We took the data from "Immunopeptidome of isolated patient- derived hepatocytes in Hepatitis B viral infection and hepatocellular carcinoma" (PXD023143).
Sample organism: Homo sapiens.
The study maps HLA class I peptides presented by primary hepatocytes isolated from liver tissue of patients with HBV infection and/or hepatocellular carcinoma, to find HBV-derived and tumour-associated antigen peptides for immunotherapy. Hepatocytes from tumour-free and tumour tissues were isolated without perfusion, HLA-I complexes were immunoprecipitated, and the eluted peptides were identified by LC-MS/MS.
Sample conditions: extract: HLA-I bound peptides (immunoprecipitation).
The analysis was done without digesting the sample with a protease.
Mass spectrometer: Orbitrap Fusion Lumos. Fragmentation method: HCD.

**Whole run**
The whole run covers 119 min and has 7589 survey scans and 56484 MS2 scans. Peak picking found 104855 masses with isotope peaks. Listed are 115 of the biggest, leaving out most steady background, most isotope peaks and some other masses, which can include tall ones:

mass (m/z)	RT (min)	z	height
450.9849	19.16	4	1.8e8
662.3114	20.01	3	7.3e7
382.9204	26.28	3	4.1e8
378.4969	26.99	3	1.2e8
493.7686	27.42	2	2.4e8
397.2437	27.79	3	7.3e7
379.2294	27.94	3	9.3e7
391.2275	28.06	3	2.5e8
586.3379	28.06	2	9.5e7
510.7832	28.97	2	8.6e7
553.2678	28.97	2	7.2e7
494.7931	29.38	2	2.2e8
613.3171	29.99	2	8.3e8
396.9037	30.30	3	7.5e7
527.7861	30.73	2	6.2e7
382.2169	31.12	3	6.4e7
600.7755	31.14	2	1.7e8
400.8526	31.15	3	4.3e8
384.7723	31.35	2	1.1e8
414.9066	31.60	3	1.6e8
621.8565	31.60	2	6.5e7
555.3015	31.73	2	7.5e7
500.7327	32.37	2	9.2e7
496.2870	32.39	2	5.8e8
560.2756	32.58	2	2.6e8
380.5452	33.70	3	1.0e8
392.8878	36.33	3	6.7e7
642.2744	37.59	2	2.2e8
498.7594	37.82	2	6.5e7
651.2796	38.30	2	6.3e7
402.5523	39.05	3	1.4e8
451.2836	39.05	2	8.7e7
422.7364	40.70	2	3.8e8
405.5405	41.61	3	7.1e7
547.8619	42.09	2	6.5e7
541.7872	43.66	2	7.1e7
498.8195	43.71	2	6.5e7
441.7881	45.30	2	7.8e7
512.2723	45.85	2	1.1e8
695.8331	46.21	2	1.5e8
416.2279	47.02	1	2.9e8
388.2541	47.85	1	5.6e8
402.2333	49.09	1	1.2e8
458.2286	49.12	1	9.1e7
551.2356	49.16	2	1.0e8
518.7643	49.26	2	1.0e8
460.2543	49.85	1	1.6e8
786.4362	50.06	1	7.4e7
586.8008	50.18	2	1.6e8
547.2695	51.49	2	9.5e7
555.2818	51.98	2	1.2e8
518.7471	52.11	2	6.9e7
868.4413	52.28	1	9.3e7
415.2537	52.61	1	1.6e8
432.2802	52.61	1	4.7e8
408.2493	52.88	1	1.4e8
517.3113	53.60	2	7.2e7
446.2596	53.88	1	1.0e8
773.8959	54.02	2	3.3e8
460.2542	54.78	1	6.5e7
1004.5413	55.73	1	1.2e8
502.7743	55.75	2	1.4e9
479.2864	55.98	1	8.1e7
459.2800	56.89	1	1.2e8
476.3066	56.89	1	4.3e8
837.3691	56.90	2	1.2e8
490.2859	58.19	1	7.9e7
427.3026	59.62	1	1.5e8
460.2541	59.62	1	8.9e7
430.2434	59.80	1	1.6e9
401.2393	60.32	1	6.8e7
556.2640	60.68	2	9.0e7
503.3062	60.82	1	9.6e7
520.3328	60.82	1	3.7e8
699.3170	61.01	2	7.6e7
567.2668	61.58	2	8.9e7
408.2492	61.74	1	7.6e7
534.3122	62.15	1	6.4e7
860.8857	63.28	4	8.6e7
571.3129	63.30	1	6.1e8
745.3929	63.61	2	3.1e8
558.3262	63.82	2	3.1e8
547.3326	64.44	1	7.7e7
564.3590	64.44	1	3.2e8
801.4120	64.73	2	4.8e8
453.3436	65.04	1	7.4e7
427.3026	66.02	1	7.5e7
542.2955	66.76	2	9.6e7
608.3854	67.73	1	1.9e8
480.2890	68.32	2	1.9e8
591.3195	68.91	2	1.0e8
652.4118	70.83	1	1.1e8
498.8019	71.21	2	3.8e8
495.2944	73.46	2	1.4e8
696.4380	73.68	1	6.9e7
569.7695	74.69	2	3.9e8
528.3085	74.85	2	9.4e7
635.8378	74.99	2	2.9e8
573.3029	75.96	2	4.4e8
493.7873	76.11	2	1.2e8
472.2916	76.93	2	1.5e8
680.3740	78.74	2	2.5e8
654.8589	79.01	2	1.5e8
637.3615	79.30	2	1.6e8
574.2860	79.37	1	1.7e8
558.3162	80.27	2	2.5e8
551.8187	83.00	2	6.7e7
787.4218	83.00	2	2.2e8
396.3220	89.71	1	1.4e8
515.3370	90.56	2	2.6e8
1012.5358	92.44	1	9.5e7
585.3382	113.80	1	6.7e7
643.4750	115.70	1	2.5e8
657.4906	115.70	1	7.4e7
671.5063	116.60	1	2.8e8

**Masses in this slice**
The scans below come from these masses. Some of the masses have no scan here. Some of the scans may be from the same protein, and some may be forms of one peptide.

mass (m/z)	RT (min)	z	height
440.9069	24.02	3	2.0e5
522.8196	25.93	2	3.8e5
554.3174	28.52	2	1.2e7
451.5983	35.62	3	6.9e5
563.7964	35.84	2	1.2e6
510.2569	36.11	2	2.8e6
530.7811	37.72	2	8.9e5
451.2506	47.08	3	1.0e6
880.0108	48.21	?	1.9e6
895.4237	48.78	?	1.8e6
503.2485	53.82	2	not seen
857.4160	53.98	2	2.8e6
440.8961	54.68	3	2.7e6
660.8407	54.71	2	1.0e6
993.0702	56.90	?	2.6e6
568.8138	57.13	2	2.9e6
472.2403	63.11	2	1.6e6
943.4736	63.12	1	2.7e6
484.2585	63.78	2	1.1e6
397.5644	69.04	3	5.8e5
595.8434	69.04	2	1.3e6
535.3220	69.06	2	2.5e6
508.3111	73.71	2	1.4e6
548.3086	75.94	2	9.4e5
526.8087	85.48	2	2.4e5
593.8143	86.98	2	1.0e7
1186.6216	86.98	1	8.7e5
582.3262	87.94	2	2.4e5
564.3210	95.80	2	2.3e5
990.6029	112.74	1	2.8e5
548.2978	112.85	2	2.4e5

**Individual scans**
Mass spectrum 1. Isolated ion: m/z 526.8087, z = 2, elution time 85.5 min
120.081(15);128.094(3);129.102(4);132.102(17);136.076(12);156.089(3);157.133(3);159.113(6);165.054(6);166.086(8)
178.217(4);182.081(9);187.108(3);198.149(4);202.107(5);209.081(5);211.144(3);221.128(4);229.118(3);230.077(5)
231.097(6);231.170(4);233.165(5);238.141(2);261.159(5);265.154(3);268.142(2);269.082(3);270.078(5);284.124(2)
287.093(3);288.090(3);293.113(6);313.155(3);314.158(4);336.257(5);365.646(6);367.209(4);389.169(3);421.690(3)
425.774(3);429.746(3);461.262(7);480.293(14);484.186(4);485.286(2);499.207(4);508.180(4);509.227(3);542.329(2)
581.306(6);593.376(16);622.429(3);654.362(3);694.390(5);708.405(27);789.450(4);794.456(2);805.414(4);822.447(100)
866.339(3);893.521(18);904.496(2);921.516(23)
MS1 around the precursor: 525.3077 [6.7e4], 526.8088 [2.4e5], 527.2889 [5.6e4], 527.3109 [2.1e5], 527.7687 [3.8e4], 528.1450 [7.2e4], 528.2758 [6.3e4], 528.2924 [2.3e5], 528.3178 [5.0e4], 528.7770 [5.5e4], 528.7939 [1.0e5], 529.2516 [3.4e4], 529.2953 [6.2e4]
Matches: {"(pyro)-QRVLLDNVL": "99%"}
From: Prolyl 3-hydroxylase 2 (P3H2, Q8IVL5)
Ions assigned: 132.102 = y1+ | 229.118 = internal LD | 230.077 = internal DN | 231.170 = y2+ | 268.142 = b2+ | 367.209 = b3+ | 461.262 = b8++ | 480.293 = b4+ | 593.376 = b5+ | 708.405 = b6+ | 794.456 = a7+ | 805.414 = b7-NH3+ | 822.447 = b7+ | 893.521 = a8+ | 904.496 = b8-NH3+ | 921.516 = b8+

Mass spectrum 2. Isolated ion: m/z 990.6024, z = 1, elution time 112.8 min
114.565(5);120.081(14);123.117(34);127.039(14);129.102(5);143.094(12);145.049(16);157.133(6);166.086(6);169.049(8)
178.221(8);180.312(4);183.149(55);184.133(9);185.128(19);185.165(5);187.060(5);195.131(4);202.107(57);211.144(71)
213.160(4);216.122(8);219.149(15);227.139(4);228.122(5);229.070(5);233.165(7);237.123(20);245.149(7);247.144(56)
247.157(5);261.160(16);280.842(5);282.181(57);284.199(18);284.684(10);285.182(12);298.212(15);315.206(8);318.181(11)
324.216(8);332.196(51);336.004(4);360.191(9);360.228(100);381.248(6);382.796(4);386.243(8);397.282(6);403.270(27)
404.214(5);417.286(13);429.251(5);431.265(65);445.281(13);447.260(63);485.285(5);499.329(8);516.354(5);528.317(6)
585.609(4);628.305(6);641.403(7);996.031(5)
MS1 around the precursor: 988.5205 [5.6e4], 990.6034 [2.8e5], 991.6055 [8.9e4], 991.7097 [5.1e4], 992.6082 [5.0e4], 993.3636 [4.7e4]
Matches: {"VFLAIPLAF": "95%"}
From: Caveolin-2 (CAV2, P51636)
Ions assigned: 120.081 = imm(F) | 166.086 = y1+ | 219.149 = a2+ | 237.123 = y2+ | 247.144 = b2+ | 282.181 = internal AIP | 298.212 = internal LAI | 332.196 = y3-H2O+ | 360.228 = b3+ | 403.270 = a4+ | 429.251 = y4-H2O+ | 431.265 = b4+ | 445.281 = internal FLAI | 447.260 = y4+ | 641.403 = b6+

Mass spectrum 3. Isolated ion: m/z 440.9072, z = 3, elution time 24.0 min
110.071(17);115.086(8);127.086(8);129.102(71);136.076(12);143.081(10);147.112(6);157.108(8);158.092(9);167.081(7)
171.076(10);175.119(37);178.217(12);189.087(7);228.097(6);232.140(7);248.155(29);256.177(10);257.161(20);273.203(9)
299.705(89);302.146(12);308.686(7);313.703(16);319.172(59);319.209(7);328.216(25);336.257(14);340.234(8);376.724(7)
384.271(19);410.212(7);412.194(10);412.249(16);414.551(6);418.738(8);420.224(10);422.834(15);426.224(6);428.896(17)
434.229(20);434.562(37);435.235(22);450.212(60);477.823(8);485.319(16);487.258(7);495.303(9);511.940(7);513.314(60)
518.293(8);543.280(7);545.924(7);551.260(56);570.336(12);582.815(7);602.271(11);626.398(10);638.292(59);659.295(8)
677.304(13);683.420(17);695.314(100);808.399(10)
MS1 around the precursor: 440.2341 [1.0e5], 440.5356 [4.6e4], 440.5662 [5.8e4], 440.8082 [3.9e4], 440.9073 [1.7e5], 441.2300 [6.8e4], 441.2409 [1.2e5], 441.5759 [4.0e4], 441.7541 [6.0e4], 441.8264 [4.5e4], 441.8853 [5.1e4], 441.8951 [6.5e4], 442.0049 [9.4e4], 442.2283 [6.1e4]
Matches: {"RVKEIGSTMSGR": "99%"}
From: Histone deacetylase complex subunit SAP18 (SAP18, O00422)
Ions assigned: 157.108 = y1-H2O+ | 158.092 = y1-NH3+ | 171.076 = internal ST-H2O | 175.119 = y1+ | 189.087 = internal ST | 232.140 = y2+ | 248.155 = b4-H2O++ | 256.177 = b2+ | 257.161 = b4++ | 302.146 = y3-NH3+ | 313.703 = b5++ | 319.172 = y3+ | 376.724 = b7-H2O++ | 384.271 = b3+ | 435.235 = precursor-NH3+++ | 450.212 = y4+ | 485.319 = a4+ | 495.303 = b4-H2O+ | 513.314 = b4+ | 551.260 = y5+ | 626.398 = b5+ | 638.292 = y6+ | 677.304 = y7-H2O+ | 683.420 = b6+ | 695.314 = y7+ | 808.399 = y8+

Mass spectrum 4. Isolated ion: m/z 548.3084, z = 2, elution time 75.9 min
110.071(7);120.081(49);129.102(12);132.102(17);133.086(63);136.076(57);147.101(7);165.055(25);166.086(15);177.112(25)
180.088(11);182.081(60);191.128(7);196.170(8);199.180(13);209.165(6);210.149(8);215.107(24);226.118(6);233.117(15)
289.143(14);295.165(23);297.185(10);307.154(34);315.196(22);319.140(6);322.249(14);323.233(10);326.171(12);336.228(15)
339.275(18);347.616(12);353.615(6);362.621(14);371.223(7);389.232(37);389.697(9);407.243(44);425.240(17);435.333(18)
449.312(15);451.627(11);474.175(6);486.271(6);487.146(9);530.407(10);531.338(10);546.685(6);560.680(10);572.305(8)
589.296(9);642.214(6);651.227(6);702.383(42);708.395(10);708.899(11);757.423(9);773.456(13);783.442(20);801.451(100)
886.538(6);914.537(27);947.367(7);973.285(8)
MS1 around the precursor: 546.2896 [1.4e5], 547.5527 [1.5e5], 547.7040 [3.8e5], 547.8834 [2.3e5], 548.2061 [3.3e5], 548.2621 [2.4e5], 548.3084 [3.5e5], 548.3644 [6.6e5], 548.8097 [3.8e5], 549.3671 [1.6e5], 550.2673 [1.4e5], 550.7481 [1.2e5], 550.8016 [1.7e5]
Matches: {"KTFPDLVIY": "99%"}
From: 2-5A-dependent ribonuclease (RNASEL, Q05823)
Ions assigned: 120.081 = imm(F) | 136.076 = imm(Y) | 182.081 = y1+ | 295.165 = y2+ | 326.171 = internal PDL | 425.240 = internal PDLV | 589.296 = b5+ | 702.383 = b6+ | 773.456 = a7+ | 783.442 = b7-H2O+ | 801.451 = b7+ | 886.538 = a8+ | 914.537 = b8+

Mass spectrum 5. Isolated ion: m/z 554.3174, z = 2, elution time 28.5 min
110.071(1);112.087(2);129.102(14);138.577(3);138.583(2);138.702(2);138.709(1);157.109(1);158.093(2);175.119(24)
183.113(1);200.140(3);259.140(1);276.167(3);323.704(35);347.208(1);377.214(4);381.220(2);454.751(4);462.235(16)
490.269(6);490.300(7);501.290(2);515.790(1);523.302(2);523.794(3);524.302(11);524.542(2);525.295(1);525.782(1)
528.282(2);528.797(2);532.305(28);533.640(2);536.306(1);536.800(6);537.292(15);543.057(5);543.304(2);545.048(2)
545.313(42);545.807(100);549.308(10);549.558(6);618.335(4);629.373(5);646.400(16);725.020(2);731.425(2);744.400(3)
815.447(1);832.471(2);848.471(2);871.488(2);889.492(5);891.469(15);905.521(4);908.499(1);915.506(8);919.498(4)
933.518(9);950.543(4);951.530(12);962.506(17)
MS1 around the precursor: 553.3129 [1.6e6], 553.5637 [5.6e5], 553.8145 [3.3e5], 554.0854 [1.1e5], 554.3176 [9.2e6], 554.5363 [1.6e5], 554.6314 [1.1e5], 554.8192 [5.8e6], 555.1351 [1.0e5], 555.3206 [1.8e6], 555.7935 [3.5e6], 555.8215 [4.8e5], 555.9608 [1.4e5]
Matches: {"KAFDRITTR": "99%"}
From: Eukaryotic translation initiation factor 3 subunit D (EIF3D, O15371)
Ions assigned: 112.087 = imm(R-NH3) | 157.109 = y1-H2O+ | 158.093 = y1-NH3+ | 175.119 = y1+ | 183.113 = b2-NH3+ | 200.140 = b2+ | 259.140 = y2-NH3+ | 276.167 = y2+ | 323.704 = y5++ | 347.208 = b3+ | 377.214 = y3+ | 381.220 = y6++ | 454.751 = y7++ | 462.235 = b4+ | 490.269 = y8++ | 490.300 = y4+ | 545.313 = precursor-H2O++ | 545.807 = precursor-NH3++ | 618.335 = b5+ | 629.373 = y5-NH3+ | 646.400 = y5+ | 731.425 = b6+ | 744.400 = y6-NH3+ | 815.447 = b7-NH3+ | 832.471 = b7+ | 891.469 = y7-NH3+ | 905.521 = a8+ | 908.499 = y7+ | 915.506 = b8-H2O+ | 933.518 = b8+ | 962.506 = y8-NH3+

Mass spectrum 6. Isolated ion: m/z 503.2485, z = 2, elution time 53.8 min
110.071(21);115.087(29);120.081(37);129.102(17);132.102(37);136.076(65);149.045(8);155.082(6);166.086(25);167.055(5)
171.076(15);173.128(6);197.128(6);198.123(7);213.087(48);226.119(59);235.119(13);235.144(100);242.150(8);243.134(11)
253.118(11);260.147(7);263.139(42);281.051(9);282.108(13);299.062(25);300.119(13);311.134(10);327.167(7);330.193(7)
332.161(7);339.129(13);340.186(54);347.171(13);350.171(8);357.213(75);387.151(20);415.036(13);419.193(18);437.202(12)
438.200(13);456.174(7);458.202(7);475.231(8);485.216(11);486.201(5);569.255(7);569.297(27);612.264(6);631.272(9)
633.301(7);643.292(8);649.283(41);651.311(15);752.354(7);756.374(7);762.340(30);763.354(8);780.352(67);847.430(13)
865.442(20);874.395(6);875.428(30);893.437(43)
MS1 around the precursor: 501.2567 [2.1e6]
Matches: {"YVSSPDPQL": "99%"}
From: Probable ribonuclease ZC3H12C (ZC3H12C, Q9C0D7)
Ions assigned: 132.102 = y1+ | 136.076 = imm(Y) | 235.144 = a2+ | 242.150 = y2-H2O+ | 243.134 = y2-NH3+ | 263.139 = b2+ | 282.108 = internal SPD-H2O | 300.119 = internal SPD | 332.161 = b3-H2O+ | 340.186 = y3-NH3+ | 350.171 = b3+ | 357.213 = y3+ | 387.151 = internal SSPD | 419.193 = b4-H2O+ | 437.202 = b4+ | 438.200 = internal PDPQ | 569.297 = y5+ | 631.272 = b6-H2O+ | 649.283 = b6+ | 874.395 = b8+

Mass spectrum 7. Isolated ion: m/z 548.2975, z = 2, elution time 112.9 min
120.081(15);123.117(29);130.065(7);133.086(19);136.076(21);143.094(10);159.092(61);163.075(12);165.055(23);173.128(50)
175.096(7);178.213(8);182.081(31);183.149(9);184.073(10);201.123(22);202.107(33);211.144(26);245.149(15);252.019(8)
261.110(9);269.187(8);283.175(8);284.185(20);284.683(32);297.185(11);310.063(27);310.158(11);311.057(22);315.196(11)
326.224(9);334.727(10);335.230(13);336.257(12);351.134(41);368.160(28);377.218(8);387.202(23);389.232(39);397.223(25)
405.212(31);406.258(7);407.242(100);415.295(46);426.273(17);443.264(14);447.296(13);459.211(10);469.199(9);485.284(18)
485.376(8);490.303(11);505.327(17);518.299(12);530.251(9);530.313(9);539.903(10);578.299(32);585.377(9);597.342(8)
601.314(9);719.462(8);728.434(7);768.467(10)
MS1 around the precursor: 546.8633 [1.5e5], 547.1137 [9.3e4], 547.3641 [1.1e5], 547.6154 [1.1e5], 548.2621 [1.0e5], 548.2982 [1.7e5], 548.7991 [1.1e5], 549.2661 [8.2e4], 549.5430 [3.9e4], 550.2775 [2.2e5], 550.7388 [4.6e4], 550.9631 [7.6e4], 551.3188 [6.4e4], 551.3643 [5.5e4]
Matches: {"SLFGIPLWY": "99%"}
From: SUN domain-containing protein 2 (SUN2, Q9UH99) (or a close relative)
Ions assigned: 120.081 = imm(F) | 136.076 = imm(Y) | 159.092 = imm(W) | 173.128 = a2+ | 182.081 = y1+ | 201.123 = b2+ | 368.160 = y2+ | 377.218 = a4+ | 387.202 = b4-H2O+ | 397.223 = internal PLW | 405.212 = b4+ | 490.303 = a5+ | 518.299 = b5+ | 578.299 = y4+ | 597.342 = b6-H2O+ | 728.434 = b7+

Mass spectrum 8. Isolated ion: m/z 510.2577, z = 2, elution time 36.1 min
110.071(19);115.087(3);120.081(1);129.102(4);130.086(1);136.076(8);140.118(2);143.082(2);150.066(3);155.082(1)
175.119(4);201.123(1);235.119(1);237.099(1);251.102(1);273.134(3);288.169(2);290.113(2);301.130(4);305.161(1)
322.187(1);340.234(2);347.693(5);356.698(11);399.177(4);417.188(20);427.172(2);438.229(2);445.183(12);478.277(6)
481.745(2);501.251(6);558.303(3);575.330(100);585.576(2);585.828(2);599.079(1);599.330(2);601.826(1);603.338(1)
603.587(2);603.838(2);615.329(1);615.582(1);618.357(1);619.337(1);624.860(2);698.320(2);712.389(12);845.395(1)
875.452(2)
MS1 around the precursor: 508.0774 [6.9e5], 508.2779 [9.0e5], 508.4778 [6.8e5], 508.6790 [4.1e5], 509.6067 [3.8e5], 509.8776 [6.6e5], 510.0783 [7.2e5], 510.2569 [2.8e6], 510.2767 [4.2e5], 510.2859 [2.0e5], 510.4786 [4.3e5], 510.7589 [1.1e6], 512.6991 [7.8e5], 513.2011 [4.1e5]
Matches: {"GSYHPGVFR": "99%"}
From: Ras GTPase-activating protein 4 (RASA4, O43374) (or a close relative)
Ions assigned: 110.071 = imm(H) | 120.081 = imm(F) | 136.076 = imm(Y) | 155.082 = internal PG | 175.119 = y1+ | 235.119 = internal HP | 251.102 = internal SY | 273.134 = internal YH-CO | 288.169 = y5++ | 290.113 = b3-H2O+ | 301.130 = internal YH | 305.161 = y2-NH3+ | 322.187 = y2+ | 356.698 = y6++ | 417.188 = a4+ | 427.172 = b4-H2O+ | 438.229 = y7++ | 445.183 = b4+ | 478.277 = y4+ | 481.745 = y8++ | 501.251 = precursor-H2O++ | 558.303 = y5-NH3+ | 575.330 = y5+ | 698.320 = b7+ | 712.389 = y6+ | 845.395 = b8+ | 875.452 = y7+

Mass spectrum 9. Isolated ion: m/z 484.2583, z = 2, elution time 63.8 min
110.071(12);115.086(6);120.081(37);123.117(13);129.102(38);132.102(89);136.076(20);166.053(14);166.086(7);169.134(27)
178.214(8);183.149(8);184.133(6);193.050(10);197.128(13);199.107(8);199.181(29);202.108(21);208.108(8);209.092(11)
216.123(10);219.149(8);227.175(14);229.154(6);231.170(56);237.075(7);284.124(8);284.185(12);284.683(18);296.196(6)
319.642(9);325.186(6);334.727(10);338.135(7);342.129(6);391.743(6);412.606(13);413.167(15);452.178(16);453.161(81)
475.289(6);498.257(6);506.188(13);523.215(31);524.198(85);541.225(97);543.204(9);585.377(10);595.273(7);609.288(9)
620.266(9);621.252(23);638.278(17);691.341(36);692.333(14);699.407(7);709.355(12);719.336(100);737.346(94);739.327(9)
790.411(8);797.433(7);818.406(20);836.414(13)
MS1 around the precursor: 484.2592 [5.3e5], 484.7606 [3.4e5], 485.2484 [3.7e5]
Matches: {"QPEDAPVVL": "99%"}
From: Probable serine carboxypeptidase CPVL (CPVL, Q9H3G5)
Ions assigned: 132.102 = y1+ | 169.134 = internal PV-CO | 197.128 = internal PV | 208.108 = b2-H2O+ | 209.092 = b2-NH3+ | 231.170 = y2+ | 284.124 = internal DAP | 296.196 = internal PVV | 338.135 = b3-NH3+ | 342.129 = internal PED | 413.167 = internal PEDA | 452.178 = b4-H2O+ | 453.161 = b4-NH3+ | 523.215 = b5-H2O+ | 524.198 = b5-NH3+ | 541.225 = b5+ | 609.288 = internal PEDAPV | 620.266 = b6-H2O+ | 621.252 = b6-NH3+ | 638.278 = b6+ | 709.355 = a7+ | 719.336 = b7-H2O+ | 737.346 = b7+ | 818.406 = b8-H2O+ | 836.414 = b8+

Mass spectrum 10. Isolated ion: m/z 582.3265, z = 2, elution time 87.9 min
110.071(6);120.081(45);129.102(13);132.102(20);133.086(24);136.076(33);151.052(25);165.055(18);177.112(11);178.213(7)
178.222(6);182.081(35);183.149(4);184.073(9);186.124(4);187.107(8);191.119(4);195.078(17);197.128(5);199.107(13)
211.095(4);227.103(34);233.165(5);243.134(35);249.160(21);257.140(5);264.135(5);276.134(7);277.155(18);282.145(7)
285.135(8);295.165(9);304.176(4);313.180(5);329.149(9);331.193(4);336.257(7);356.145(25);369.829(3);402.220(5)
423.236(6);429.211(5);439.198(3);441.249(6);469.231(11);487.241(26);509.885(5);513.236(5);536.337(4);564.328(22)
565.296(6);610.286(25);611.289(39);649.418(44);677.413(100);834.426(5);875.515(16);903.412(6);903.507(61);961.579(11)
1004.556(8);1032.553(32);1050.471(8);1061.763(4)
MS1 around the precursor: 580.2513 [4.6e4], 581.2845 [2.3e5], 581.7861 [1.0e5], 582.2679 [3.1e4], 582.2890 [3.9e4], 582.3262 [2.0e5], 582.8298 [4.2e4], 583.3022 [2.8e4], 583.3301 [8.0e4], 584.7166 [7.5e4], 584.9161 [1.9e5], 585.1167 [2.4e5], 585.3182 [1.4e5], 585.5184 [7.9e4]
Matches: {"FRLFIPEEL": "99%"}
From: Neuferricin (CYB5D2, Q8WUJ1)
Ions assigned: 120.081 = imm(F) | 132.102 = y1+ | 243.134 = y2-H2O+ | 304.176 = b2+ | 356.145 = internal PEE | 469.231 = y4-H2O+ | 487.241 = y4+ | 536.337 = a4+ | 564.328 = b4+ | 649.418 = a5+ | 677.413 = b5+ | 875.515 = a7+ | 903.507 = b7+ | 1004.556 = a8+ | 1032.553 = b8+

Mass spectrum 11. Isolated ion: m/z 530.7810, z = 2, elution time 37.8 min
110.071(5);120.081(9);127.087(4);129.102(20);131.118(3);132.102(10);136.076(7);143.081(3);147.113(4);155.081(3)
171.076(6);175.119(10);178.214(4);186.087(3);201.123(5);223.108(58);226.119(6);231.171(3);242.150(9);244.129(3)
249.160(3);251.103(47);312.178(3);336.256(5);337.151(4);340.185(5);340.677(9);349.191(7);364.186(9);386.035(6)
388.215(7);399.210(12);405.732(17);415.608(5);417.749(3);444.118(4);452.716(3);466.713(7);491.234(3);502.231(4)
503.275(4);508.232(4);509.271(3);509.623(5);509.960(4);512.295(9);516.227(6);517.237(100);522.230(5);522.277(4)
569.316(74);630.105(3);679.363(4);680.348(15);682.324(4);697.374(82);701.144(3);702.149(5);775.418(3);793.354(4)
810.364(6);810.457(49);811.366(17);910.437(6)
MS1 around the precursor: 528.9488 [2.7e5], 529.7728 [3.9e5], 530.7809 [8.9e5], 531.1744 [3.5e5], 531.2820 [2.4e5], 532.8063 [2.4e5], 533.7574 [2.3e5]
Matches: {"SYIQGLSHR": "99%"}
From: Calcium load-activated calcium channel (TMCO1, Q9UM00)
Ions assigned: 110.071 = imm(H) | 136.076 = imm(Y) | 175.119 = y1+ | 186.087 = internal QG | 201.123 = internal LS | 223.108 = a2+ | 242.150 = internal IQ | 251.103 = b2+ | 312.178 = y2+ | 340.185 = y6-H2O++ | 340.677 = y6-NH3++ | 349.191 = y6++ | 364.186 = b3+ | 399.210 = y3+ | 405.732 = y7++ | 512.295 = y4+ | 569.316 = y5+ | 679.363 = y6-H2O+ | 680.348 = y6-NH3+ | 697.374 = y6+ | 810.457 = y7+

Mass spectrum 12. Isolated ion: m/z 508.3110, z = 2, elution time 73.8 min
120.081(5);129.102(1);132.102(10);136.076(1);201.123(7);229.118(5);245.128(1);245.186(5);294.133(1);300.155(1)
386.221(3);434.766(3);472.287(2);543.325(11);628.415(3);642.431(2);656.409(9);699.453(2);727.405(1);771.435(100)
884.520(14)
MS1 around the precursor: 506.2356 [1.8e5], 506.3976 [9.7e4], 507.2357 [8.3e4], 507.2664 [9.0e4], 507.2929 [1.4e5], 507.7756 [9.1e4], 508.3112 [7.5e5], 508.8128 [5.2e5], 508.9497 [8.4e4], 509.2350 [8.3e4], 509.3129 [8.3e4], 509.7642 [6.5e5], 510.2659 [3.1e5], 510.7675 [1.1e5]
Matches: {"TRLTAIDIL": "99%"}
From: U5 small nuclear ribonucleoprotein 200 kDa helicase (SNRNP200, O75643)
Ions assigned: 132.102 = y1+ | 201.123 = internal ID-CO | 229.118 = internal ID | 245.186 = y2+ | 300.155 = internal AID | 386.221 = b7++ | 472.287 = b4+ | 543.325 = b5+ | 628.415 = a6+ | 656.409 = b6+ | 771.435 = b7+ | 884.520 = b8+

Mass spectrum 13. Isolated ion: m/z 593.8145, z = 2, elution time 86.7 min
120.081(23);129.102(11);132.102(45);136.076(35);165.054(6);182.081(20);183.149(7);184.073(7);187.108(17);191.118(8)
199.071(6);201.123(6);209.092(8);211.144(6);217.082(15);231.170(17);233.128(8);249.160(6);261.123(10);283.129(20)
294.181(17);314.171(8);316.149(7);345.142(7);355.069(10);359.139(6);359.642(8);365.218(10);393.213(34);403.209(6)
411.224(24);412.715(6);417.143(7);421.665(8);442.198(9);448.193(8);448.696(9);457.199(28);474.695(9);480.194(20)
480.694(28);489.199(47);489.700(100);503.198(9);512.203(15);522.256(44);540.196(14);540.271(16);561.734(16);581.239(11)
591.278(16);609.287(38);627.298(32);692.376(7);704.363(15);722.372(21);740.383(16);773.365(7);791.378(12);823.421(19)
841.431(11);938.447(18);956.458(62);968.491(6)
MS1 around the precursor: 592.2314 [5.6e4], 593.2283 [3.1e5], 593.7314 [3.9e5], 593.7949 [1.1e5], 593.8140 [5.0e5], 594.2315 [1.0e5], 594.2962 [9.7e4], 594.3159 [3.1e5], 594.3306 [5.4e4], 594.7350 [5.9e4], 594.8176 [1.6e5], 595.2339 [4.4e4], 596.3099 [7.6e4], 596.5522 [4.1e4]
Matches: {"EPLAESITDVL": "99%"}
From: Induced myeloid leukemia cell differentiation protein Mcl-1 (MCL1, Q07820)
Ions assigned: 132.102 = y1+ | 209.092 = b2-H2O+ | 231.170 = y2+ | 314.171 = internal LAE | 316.149 = internal TDV | 393.213 = b4-H2O+ | 411.224 = b4+ | 522.256 = b5-H2O+ | 540.271 = b5+ | 609.287 = b6-H2O+ | 627.298 = b6+ | 722.372 = b7-H2O+ | 740.383 = b7+ | 823.421 = b8-H2O+ | 841.431 = b8+ | 938.447 = b9-H2O+ | 956.458 = b9+

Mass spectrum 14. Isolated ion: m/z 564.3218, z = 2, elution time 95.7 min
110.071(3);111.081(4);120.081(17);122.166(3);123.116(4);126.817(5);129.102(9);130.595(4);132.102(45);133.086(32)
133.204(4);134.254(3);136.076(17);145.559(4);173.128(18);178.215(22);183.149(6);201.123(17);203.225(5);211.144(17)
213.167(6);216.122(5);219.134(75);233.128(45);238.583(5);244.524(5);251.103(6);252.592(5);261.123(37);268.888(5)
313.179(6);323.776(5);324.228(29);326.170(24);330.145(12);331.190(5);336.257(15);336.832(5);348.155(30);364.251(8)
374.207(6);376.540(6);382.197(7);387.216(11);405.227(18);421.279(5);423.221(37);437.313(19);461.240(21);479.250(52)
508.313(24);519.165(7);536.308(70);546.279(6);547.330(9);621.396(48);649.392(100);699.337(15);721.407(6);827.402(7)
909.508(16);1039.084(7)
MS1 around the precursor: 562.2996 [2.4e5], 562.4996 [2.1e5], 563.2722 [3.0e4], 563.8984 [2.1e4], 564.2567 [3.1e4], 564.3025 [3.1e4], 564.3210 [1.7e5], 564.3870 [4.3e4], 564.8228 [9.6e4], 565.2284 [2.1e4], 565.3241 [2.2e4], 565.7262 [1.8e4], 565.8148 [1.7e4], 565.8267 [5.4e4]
Matches: {"LPDPLIPYSL": "99%"}
From: Rho GTPase-activating protein 5 (ARHGAP5, Q13017)
Ions assigned: 132.102 = y1+ | 136.076 = imm(Y) | 183.149 = a2+ | 201.123 = y2-H2O+ | 211.144 = b2+ | 219.134 = y2+ | 233.128 = internal PY-CO | 251.103 = internal YS | 261.123 = internal PY | 324.228 = internal PLI | 326.170 = b3+ | 330.145 = internal PYS-H2O | 348.155 = internal PYS | 374.207 = internal IPY | 382.197 = y3+ | 421.279 = internal PLIP | 423.221 = b4+ | 461.240 = y4-H2O+ | 479.250 = y4+ | 508.313 = a5+ | 536.308 = b5+ | 621.396 = a6+ | 649.392 = b6+ | 909.508 = b8+

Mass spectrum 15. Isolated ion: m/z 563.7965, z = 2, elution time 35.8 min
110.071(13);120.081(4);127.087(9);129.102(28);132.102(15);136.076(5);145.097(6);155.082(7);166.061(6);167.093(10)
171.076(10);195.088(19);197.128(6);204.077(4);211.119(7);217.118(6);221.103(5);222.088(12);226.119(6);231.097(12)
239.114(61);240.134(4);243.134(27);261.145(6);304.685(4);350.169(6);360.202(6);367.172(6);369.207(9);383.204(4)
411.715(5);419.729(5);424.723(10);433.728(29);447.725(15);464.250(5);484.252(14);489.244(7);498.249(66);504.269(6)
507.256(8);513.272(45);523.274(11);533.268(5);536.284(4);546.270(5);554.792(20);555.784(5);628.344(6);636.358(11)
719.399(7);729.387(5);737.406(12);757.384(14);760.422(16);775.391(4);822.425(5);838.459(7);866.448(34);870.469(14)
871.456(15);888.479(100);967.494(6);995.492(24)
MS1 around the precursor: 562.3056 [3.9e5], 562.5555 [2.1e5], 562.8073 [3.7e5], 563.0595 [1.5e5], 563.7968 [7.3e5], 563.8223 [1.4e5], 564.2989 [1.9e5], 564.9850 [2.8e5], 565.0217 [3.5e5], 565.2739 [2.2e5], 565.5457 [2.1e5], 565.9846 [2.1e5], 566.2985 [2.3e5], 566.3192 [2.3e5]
Matches: {"THQRITEEL": "99%"}
From: Interferon-induced GTP-binding protein Mx1 (MX1, P20591)
Ions assigned: 110.071 = imm(H) | 132.102 = y1+ | 211.119 = a2+ | 221.103 = b2-H2O+ | 231.097 = internal TE | 239.114 = b2+ | 243.134 = y2-H2O+ | 261.145 = y2+ | 360.202 = b6-H2O++ | 367.172 = b3+ | 369.207 = b6++ | 424.723 = b7-H2O++ | 433.728 = b7++ | 489.244 = b8-H2O++ | 498.249 = b8++ | 504.269 = y8-H2O++ | 513.272 = y8++ | 523.274 = b4+ | 554.792 = precursor-H2O++ | 636.358 = b5+ | 719.399 = b6-H2O+ | 737.406 = b6+ | 760.422 = y6+ | 838.459 = a7+ | 866.448 = b7+ | 870.469 = y7-H2O+ | 871.456 = y7-NH3+ | 888.479 = y7+ | 967.494 = a8+ | 995.492 = b8+

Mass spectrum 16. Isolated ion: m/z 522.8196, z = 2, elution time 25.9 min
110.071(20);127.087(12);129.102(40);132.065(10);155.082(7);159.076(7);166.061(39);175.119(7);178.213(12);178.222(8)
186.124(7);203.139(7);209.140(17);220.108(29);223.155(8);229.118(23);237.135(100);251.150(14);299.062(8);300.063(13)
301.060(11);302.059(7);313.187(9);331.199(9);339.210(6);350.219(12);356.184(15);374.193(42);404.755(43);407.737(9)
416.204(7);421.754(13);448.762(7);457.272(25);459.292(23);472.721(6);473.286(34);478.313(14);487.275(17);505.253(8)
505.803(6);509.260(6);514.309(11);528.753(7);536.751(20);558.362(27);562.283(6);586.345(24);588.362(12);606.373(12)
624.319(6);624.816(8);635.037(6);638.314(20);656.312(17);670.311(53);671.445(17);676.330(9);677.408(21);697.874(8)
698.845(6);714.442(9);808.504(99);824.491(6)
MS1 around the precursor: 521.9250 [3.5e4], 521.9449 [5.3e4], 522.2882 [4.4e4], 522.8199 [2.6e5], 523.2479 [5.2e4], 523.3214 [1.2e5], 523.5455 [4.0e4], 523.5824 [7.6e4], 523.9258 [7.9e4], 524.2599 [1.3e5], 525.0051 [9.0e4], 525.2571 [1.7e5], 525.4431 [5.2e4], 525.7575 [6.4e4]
Matches: {"VHHIVKQAL": "99%"}
From: SUN domain-containing protein 2 (SUN2, Q9UH99)
Ions assigned: 110.071 = imm(H) | 203.139 = y2+ | 209.140 = a2+ | 223.155 = internal HI-CO | 237.135 = b2+ | 251.150 = internal HI | 313.187 = y3-H2O+ | 331.199 = y3+ | 350.219 = internal HIV | 356.184 = b3-H2O+ | 374.193 = b3+ | 404.755 = y7++ | 421.754 = b7++ | 448.762 = b8-NH3++ | 457.272 = b8++ | 459.292 = y4+ | 473.286 = y8++ | 478.313 = internal HIVK | 487.275 = b4+ | 514.309 = precursor-NH3++ | 558.362 = y5+ | 586.345 = b5+ | 671.445 = y6+ | 714.442 = b6+ | 808.504 = y7+ | 824.491 = b7-H2O+

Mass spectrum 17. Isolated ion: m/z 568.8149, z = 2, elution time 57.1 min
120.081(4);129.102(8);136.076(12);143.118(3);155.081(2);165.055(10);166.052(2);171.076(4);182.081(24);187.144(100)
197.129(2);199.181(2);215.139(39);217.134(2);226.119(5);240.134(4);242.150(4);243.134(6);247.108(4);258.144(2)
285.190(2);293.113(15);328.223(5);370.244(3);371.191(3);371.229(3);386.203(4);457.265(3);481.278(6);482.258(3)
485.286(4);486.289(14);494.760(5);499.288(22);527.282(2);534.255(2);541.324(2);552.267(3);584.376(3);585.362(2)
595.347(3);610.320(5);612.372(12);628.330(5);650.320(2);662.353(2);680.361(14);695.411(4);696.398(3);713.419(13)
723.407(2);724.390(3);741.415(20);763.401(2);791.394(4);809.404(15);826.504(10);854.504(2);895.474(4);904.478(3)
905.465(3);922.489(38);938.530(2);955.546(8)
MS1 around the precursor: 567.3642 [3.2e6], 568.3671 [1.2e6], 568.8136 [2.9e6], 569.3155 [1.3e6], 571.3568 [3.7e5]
Matches: {"TLLEKQLEY": "99%"}
From: Centrosomal protein CEP57L1 (CEP57L1, Q8IYX8)
Ions assigned: 136.076 = imm(Y) | 182.081 = y1+ | 187.144 = a2+ | 197.129 = b2-H2O+ | 215.139 = b2+ | 240.134 = internal EK-H2O | 242.150 = internal QL | 243.134 = internal LE | 258.144 = internal EK | 293.113 = y2-H2O+ | 328.223 = b3+ | 370.244 = internal KQL | 371.191 = internal QLE | 371.229 = internal LEK | 386.203 = internal EKQ | 457.265 = b4+ | 499.288 = internal LEKQ | 534.255 = y4-H2O+ | 552.267 = y4+ | 585.362 = b5+ | 662.353 = y5-H2O+ | 680.361 = y5+ | 695.411 = b6-H2O+ | 696.398 = b6-NH3+ | 713.419 = b6+ | 791.394 = y6-H2O+ | 809.404 = y6+ | 826.504 = b7+ | 904.478 = y7-H2O+ | 905.465 = y7-NH3+ | 922.489 = y7+ | 955.546 = b8+

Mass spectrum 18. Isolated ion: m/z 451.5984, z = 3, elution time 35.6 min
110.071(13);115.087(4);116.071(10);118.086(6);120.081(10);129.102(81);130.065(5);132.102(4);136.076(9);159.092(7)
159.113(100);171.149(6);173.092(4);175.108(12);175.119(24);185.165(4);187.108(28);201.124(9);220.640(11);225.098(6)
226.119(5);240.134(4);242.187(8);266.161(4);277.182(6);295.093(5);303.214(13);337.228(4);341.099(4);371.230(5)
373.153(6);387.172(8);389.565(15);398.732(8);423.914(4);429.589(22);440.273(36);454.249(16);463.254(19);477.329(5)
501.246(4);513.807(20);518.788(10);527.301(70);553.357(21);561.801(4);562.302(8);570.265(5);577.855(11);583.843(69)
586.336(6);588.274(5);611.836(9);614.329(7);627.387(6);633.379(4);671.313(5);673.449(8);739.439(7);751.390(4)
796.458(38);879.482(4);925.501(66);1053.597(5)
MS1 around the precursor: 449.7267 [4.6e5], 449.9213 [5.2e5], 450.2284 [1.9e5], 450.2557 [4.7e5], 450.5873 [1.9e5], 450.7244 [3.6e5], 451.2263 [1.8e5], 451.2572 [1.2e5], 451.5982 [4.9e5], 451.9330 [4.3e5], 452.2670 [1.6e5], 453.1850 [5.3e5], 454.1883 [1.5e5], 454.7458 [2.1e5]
Matches: {"SVIKEGWLHKR": "99%"}
From: RAC-beta serine/threonine-protein kinase (AKT2, P31751)
Ions assigned: 110.071 = imm(H) | 159.092 = imm(W) | 159.113 = a2+ | 175.119 = y1+ | 187.108 = b2+ | 220.640 = y3++ | 242.187 = internal IK | 266.161 = internal HK | 277.182 = y4++ | 303.214 = y2+ | 371.230 = internal IKE | 373.153 = internal EGW | 389.565 = y9+++ | 398.732 = y6++ | 440.273 = y3+ | 454.249 = y7-H2O++ | 463.254 = y7++ | 501.246 = internal KEGW | 518.788 = y8-NH3++ | 527.301 = y8++ | 553.357 = y4+ | 583.843 = y9++ | 633.379 = y10++ | 739.439 = y5+ | 796.458 = y6+ | 925.501 = y7+ | 1053.597 = y8+

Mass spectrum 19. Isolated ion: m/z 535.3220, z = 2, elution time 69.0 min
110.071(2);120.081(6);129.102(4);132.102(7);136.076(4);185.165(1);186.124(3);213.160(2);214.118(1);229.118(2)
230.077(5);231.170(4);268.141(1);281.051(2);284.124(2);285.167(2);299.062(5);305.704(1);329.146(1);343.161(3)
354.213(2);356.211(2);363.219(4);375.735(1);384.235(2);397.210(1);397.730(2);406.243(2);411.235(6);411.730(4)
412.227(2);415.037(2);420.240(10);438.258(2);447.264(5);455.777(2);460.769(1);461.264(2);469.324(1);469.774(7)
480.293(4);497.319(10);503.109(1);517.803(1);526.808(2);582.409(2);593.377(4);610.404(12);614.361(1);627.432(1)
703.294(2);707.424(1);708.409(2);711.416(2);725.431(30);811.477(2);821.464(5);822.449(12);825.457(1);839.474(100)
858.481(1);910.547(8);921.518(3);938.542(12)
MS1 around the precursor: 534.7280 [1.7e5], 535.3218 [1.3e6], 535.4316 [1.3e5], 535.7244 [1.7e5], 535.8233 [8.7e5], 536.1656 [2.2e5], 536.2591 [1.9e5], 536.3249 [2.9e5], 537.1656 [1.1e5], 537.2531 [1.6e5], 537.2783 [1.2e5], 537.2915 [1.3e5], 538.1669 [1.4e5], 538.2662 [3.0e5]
Against scan 1, the neutral mass is about 17.03 Da heavier. Recurring here: that scan's y1+ and y2+. Shifted by that mass: that scan's b2+ to 285.167, b3+ to 384.235, b4+ to 497.319, b5+ to 610.404, b6+ to 725.431.
Matches: {"QRVLLDNVL": "99%"}
From: Prolyl 3-hydroxylase 2 (P3H2, Q8IVL5)
Ions assigned: 132.102 = y1+ | 186.124 = internal NV-CO | 213.160 = y2-H2O+ | 214.118 = internal NV | 229.118 = internal LD | 230.077 = internal DN | 231.170 = y2+ | 268.141 = b2-NH3+ | 285.167 = b2+ | 305.704 = b5++ | 329.146 = internal DNV | 343.161 = internal LDN | 354.213 = b6-H2O++ | 363.219 = b6++ | 384.235 = b3+ | 411.235 = b7-H2O++ | 411.730 = b7-NH3++ | 420.240 = b7++ | 460.769 = b8-H2O++ | 461.264 = b8-NH3++ | 469.324 = a4+ | 469.774 = b8++ | 480.293 = b4-NH3+ | 497.319 = b4+ | 526.808 = precursor-NH3++ | 582.409 = a5+ | 593.377 = b5-NH3+ | 610.404 = b5+ | 707.424 = b6-H2O+ | 708.409 = b6-NH3+ | 725.431 = b6+ | 811.477 = a7+ | 821.464 = b7-H2O+ | 822.449 = b7-NH3+ | 839.474 = b7+ | 910.547 = a8+ | 921.518 = b8-NH3+ | 938.542 = b8+

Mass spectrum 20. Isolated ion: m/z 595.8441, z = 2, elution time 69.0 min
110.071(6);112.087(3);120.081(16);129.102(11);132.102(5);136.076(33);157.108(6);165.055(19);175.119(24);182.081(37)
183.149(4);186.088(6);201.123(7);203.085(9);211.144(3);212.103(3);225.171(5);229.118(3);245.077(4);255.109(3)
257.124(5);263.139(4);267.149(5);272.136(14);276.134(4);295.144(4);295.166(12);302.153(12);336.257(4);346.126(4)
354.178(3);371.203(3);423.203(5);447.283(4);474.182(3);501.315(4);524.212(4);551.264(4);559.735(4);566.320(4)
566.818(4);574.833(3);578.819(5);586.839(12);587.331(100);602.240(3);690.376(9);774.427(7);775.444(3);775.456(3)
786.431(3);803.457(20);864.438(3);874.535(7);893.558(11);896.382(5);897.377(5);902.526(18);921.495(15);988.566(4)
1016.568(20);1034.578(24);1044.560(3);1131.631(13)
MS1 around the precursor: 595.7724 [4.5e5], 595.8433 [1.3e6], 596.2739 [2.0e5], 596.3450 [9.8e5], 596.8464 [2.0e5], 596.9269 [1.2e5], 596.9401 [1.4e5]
Matches: {"RLFSWLVNR": "95%"}
From: Unconventional myosin-Ib (MYO1B, O43795) (or a close relative)
Ions assigned: 112.087 = imm(R-NH3) | 120.081 = imm(F) | 157.108 = y1-H2O+ | 175.119 = y1+ | 272.136 = y2-NH3+ | 371.203 = y3-NH3+ | 501.315 = y4+ | 586.839 = precursor-H2O++ | 587.331 = precursor-NH3++ | 690.376 = b5+ | 774.427 = y6+ | 786.431 = b6-NH3+ | 803.457 = b6+ | 874.535 = a7+ | 902.526 = b7+ | 921.495 = y7+ | 1016.568 = b8+ | 1034.578 = y8+

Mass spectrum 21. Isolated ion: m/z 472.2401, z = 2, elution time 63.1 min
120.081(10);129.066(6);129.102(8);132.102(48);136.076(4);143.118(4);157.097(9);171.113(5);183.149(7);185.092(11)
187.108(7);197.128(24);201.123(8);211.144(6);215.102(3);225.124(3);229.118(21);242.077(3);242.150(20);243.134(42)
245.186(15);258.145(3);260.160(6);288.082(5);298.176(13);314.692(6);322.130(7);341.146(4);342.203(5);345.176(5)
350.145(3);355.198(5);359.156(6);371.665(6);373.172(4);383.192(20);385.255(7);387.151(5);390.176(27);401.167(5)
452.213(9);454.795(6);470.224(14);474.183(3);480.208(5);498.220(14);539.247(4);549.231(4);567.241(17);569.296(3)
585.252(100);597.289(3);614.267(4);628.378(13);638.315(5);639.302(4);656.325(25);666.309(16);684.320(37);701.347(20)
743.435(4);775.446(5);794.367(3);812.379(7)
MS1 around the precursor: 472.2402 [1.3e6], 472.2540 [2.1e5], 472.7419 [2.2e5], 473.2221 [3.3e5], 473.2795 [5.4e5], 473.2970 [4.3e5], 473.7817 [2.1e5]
Matches: {"SPIGDDVQL": "99%"}
From: Rho GTPase-activating protein 5 (ARHGAP5, Q13017)
Ions assigned: 132.102 = y1+ | 143.118 = internal IG-CO | 157.097 = a2+ | 171.113 = internal IG | 183.149 = internal PI-CO | 185.092 = b2+ | 187.108 = internal DV-CO | 211.144 = internal PI | 215.102 = internal DV | 242.150 = y2-H2O+ | 243.134 = y2-NH3+ | 260.160 = y2+ | 288.082 = internal GDD | 298.176 = b3+ | 342.203 = y3-NH3+ | 355.198 = b4+ | 383.192 = internal PIGD | 387.151 = internal GDDV | 401.167 = internal IGDD | 452.213 = b5-H2O+ | 470.224 = b5+ | 498.220 = internal PIGDD | 567.241 = b6-H2O+ | 585.252 = b6+ | 597.289 = internal PIGDDV | 656.325 = a7+ | 666.309 = b7-H2O+ | 684.320 = b7+ | 794.367 = b8-H2O+ | 812.379 = b8+

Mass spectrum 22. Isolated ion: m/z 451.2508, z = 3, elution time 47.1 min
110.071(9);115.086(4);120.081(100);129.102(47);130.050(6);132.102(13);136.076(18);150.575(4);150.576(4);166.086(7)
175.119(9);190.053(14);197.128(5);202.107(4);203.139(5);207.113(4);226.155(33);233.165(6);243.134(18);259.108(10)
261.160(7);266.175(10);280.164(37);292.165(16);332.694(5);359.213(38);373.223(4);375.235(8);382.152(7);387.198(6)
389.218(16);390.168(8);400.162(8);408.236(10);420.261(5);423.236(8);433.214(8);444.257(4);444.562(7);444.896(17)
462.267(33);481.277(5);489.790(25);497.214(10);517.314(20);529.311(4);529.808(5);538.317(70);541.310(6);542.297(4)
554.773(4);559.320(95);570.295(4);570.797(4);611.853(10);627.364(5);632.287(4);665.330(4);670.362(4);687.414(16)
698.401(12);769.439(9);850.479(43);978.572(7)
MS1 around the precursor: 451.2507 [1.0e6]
Matches: {"(ac)-SFPKYKPSSLR": "99%"}
From: NADH dehydrogenase [ubiquinone] 1 beta subcomplex subunit 4 (NDUFB4, O95168)
Ions assigned: 120.081 = imm(F) | 130.050 = b1+ | 136.076 = imm(Y) | 175.119 = y1+ | 226.155 = internal PK | 259.108 = b2-H2O+ | 280.164 = y5++ | 292.165 = internal KY | 359.213 = y9+++ | 373.223 = internal FPK | 375.235 = y3+ | 389.218 = internal PKY | 408.236 = y10+++ | 420.261 = internal KYK | 444.257 = y4-H2O+ | 462.267 = y4+ | 481.277 = y8-NH3++ | 489.790 = y8++ | 517.314 = internal PKYK | 529.311 = y9-H2O++ | 529.808 = y9-NH3++ | 538.317 = y9++ | 541.310 = y5-H2O+ | 542.297 = y5-NH3+ | 559.320 = y5+ | 611.853 = y10++ | 665.330 = b5+ | 687.414 = y6+ | 850.479 = y7+ | 978.572 = y8+

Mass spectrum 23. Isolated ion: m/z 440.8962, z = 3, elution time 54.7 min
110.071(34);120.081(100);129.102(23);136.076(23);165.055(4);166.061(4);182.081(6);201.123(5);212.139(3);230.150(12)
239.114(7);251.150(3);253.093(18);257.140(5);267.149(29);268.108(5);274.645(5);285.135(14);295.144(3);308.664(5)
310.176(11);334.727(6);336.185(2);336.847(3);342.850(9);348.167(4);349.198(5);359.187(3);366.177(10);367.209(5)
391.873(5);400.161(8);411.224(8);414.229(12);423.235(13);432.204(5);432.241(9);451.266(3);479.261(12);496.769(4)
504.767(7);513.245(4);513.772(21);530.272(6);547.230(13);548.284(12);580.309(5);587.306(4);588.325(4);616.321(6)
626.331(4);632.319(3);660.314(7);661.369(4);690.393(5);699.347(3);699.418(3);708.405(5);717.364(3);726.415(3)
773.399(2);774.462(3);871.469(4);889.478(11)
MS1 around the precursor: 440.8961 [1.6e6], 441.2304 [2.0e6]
Matches: {"FFHDILHTKY": "99%"}
From: Piezo-type mechanosensitive ion channel component 1 (PIEZO1, Q92508)
Ions assigned: 110.071 = imm(H) | 120.081 = imm(F) | 136.076 = imm(Y) | 182.081 = y1+ | 212.139 = internal TK-H2O | 230.150 = internal TK | 239.114 = internal HT | 251.150 = internal LH | 253.093 = internal HD | 257.140 = internal FH-CO | 267.149 = a2+ | 274.645 = y4++ | 285.135 = internal FH | 295.144 = b2+ | 310.176 = y2+ | 342.850 = y8+++ | 349.198 = internal HTK-H2O | 366.177 = internal HDI | 367.209 = internal HTK | 391.873 = y9+++ | 400.161 = internal FHD | 411.224 = y3+ | 432.204 = b3+ | 479.261 = internal HDIL | 504.767 = y8-H2O++ | 513.245 = internal FHDI | 513.772 = y8++ | 530.272 = y4-H2O+ | 547.230 = b4+ | 548.284 = y4+ | 587.306 = y9++ | 632.319 = a5+ | 660.314 = b5+ | 661.369 = y5+ | 773.399 = b6+ | 871.469 = y7-H2O+ | 889.478 = y7+

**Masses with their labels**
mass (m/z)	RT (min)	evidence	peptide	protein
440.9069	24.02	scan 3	RVKEIGSTMSGR	SAP18
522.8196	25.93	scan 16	VHHIVKQAL	SUN2
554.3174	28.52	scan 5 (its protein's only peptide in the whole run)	KAFDRITTR	EIF3D (rests on one peptide)
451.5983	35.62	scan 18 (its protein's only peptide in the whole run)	SVIKEGWLHKR	AKT2 (rests on one peptide)
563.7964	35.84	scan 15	THQRITEEL	MX1
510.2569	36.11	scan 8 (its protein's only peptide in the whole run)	GSYHPGVFR	RASA4 (or a close relative) (rests on one peptide)
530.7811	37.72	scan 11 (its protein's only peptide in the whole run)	SYIQGLSHR	TMCO1 (rests on one peptide)
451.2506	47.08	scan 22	(ac)-SFPKYKPSSLR	NDUFB4
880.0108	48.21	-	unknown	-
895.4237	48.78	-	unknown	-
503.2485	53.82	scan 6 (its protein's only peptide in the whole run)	YVSSPDPQL	ZC3H12C (rests on one peptide)
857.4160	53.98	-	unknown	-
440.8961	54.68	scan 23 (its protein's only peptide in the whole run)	FFHDILHTKY	PIEZO1 (rests on one peptide)
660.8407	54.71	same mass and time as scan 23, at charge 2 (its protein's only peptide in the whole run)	FFHDILHTKY	PIEZO1 (rests on one peptide)
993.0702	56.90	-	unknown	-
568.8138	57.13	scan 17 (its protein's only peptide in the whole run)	TLLEKQLEY	CEP57L1 (rests on one peptide)
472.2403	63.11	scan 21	SPIGDDVQL	ARHGAP5
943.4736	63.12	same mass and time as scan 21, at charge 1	SPIGDDVQL	ARHGAP5
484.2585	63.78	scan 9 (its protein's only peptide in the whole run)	QPEDAPVVL	CPVL (rests on one peptide)
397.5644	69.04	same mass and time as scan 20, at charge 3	RLFSWLVNR	MYO1B (or a close relative)
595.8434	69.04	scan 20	RLFSWLVNR	MYO1B (or a close relative)
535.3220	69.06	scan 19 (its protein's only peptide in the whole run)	QRVLLDNVL	P3H2 (rests on one peptide)
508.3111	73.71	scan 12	TRLTAIDIL	SNRNP200
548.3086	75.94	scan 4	KTFPDLVIY	RNASEL
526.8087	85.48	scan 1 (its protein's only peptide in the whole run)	(pyro)-QRVLLDNVL	P3H2 (rests on one peptide)
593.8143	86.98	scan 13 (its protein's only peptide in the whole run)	EPLAESITDVL	MCL1 (rests on one peptide)
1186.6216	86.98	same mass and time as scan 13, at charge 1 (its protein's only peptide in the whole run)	EPLAESITDVL	MCL1 (rests on one peptide)
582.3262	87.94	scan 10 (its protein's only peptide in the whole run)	FRLFIPEEL	CYB5D2 (rests on one peptide)
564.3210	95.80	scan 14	LPDPLIPYSL	ARHGAP5
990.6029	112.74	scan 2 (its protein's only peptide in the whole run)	VFLAIPLAF	CAV2 (rests on one peptide)
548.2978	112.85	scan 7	SLFGIPLWY	SUN2 (or a close relative)

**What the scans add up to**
- Scans 7 and 16: 2 peptides of SUN domain-containing protein 2 (SUN2, Q9UH99). These scans cover residues 528-536 and 575-583 of its 717 residues. 1 of the peptides could also come from a close relative.
- Scans 14 and 21: 2 peptides of Rho GTPase-activating protein 5 (ARHGAP5, Q13017). These scans cover residues 992-1000 and 1341-1350 of its 1502 residues.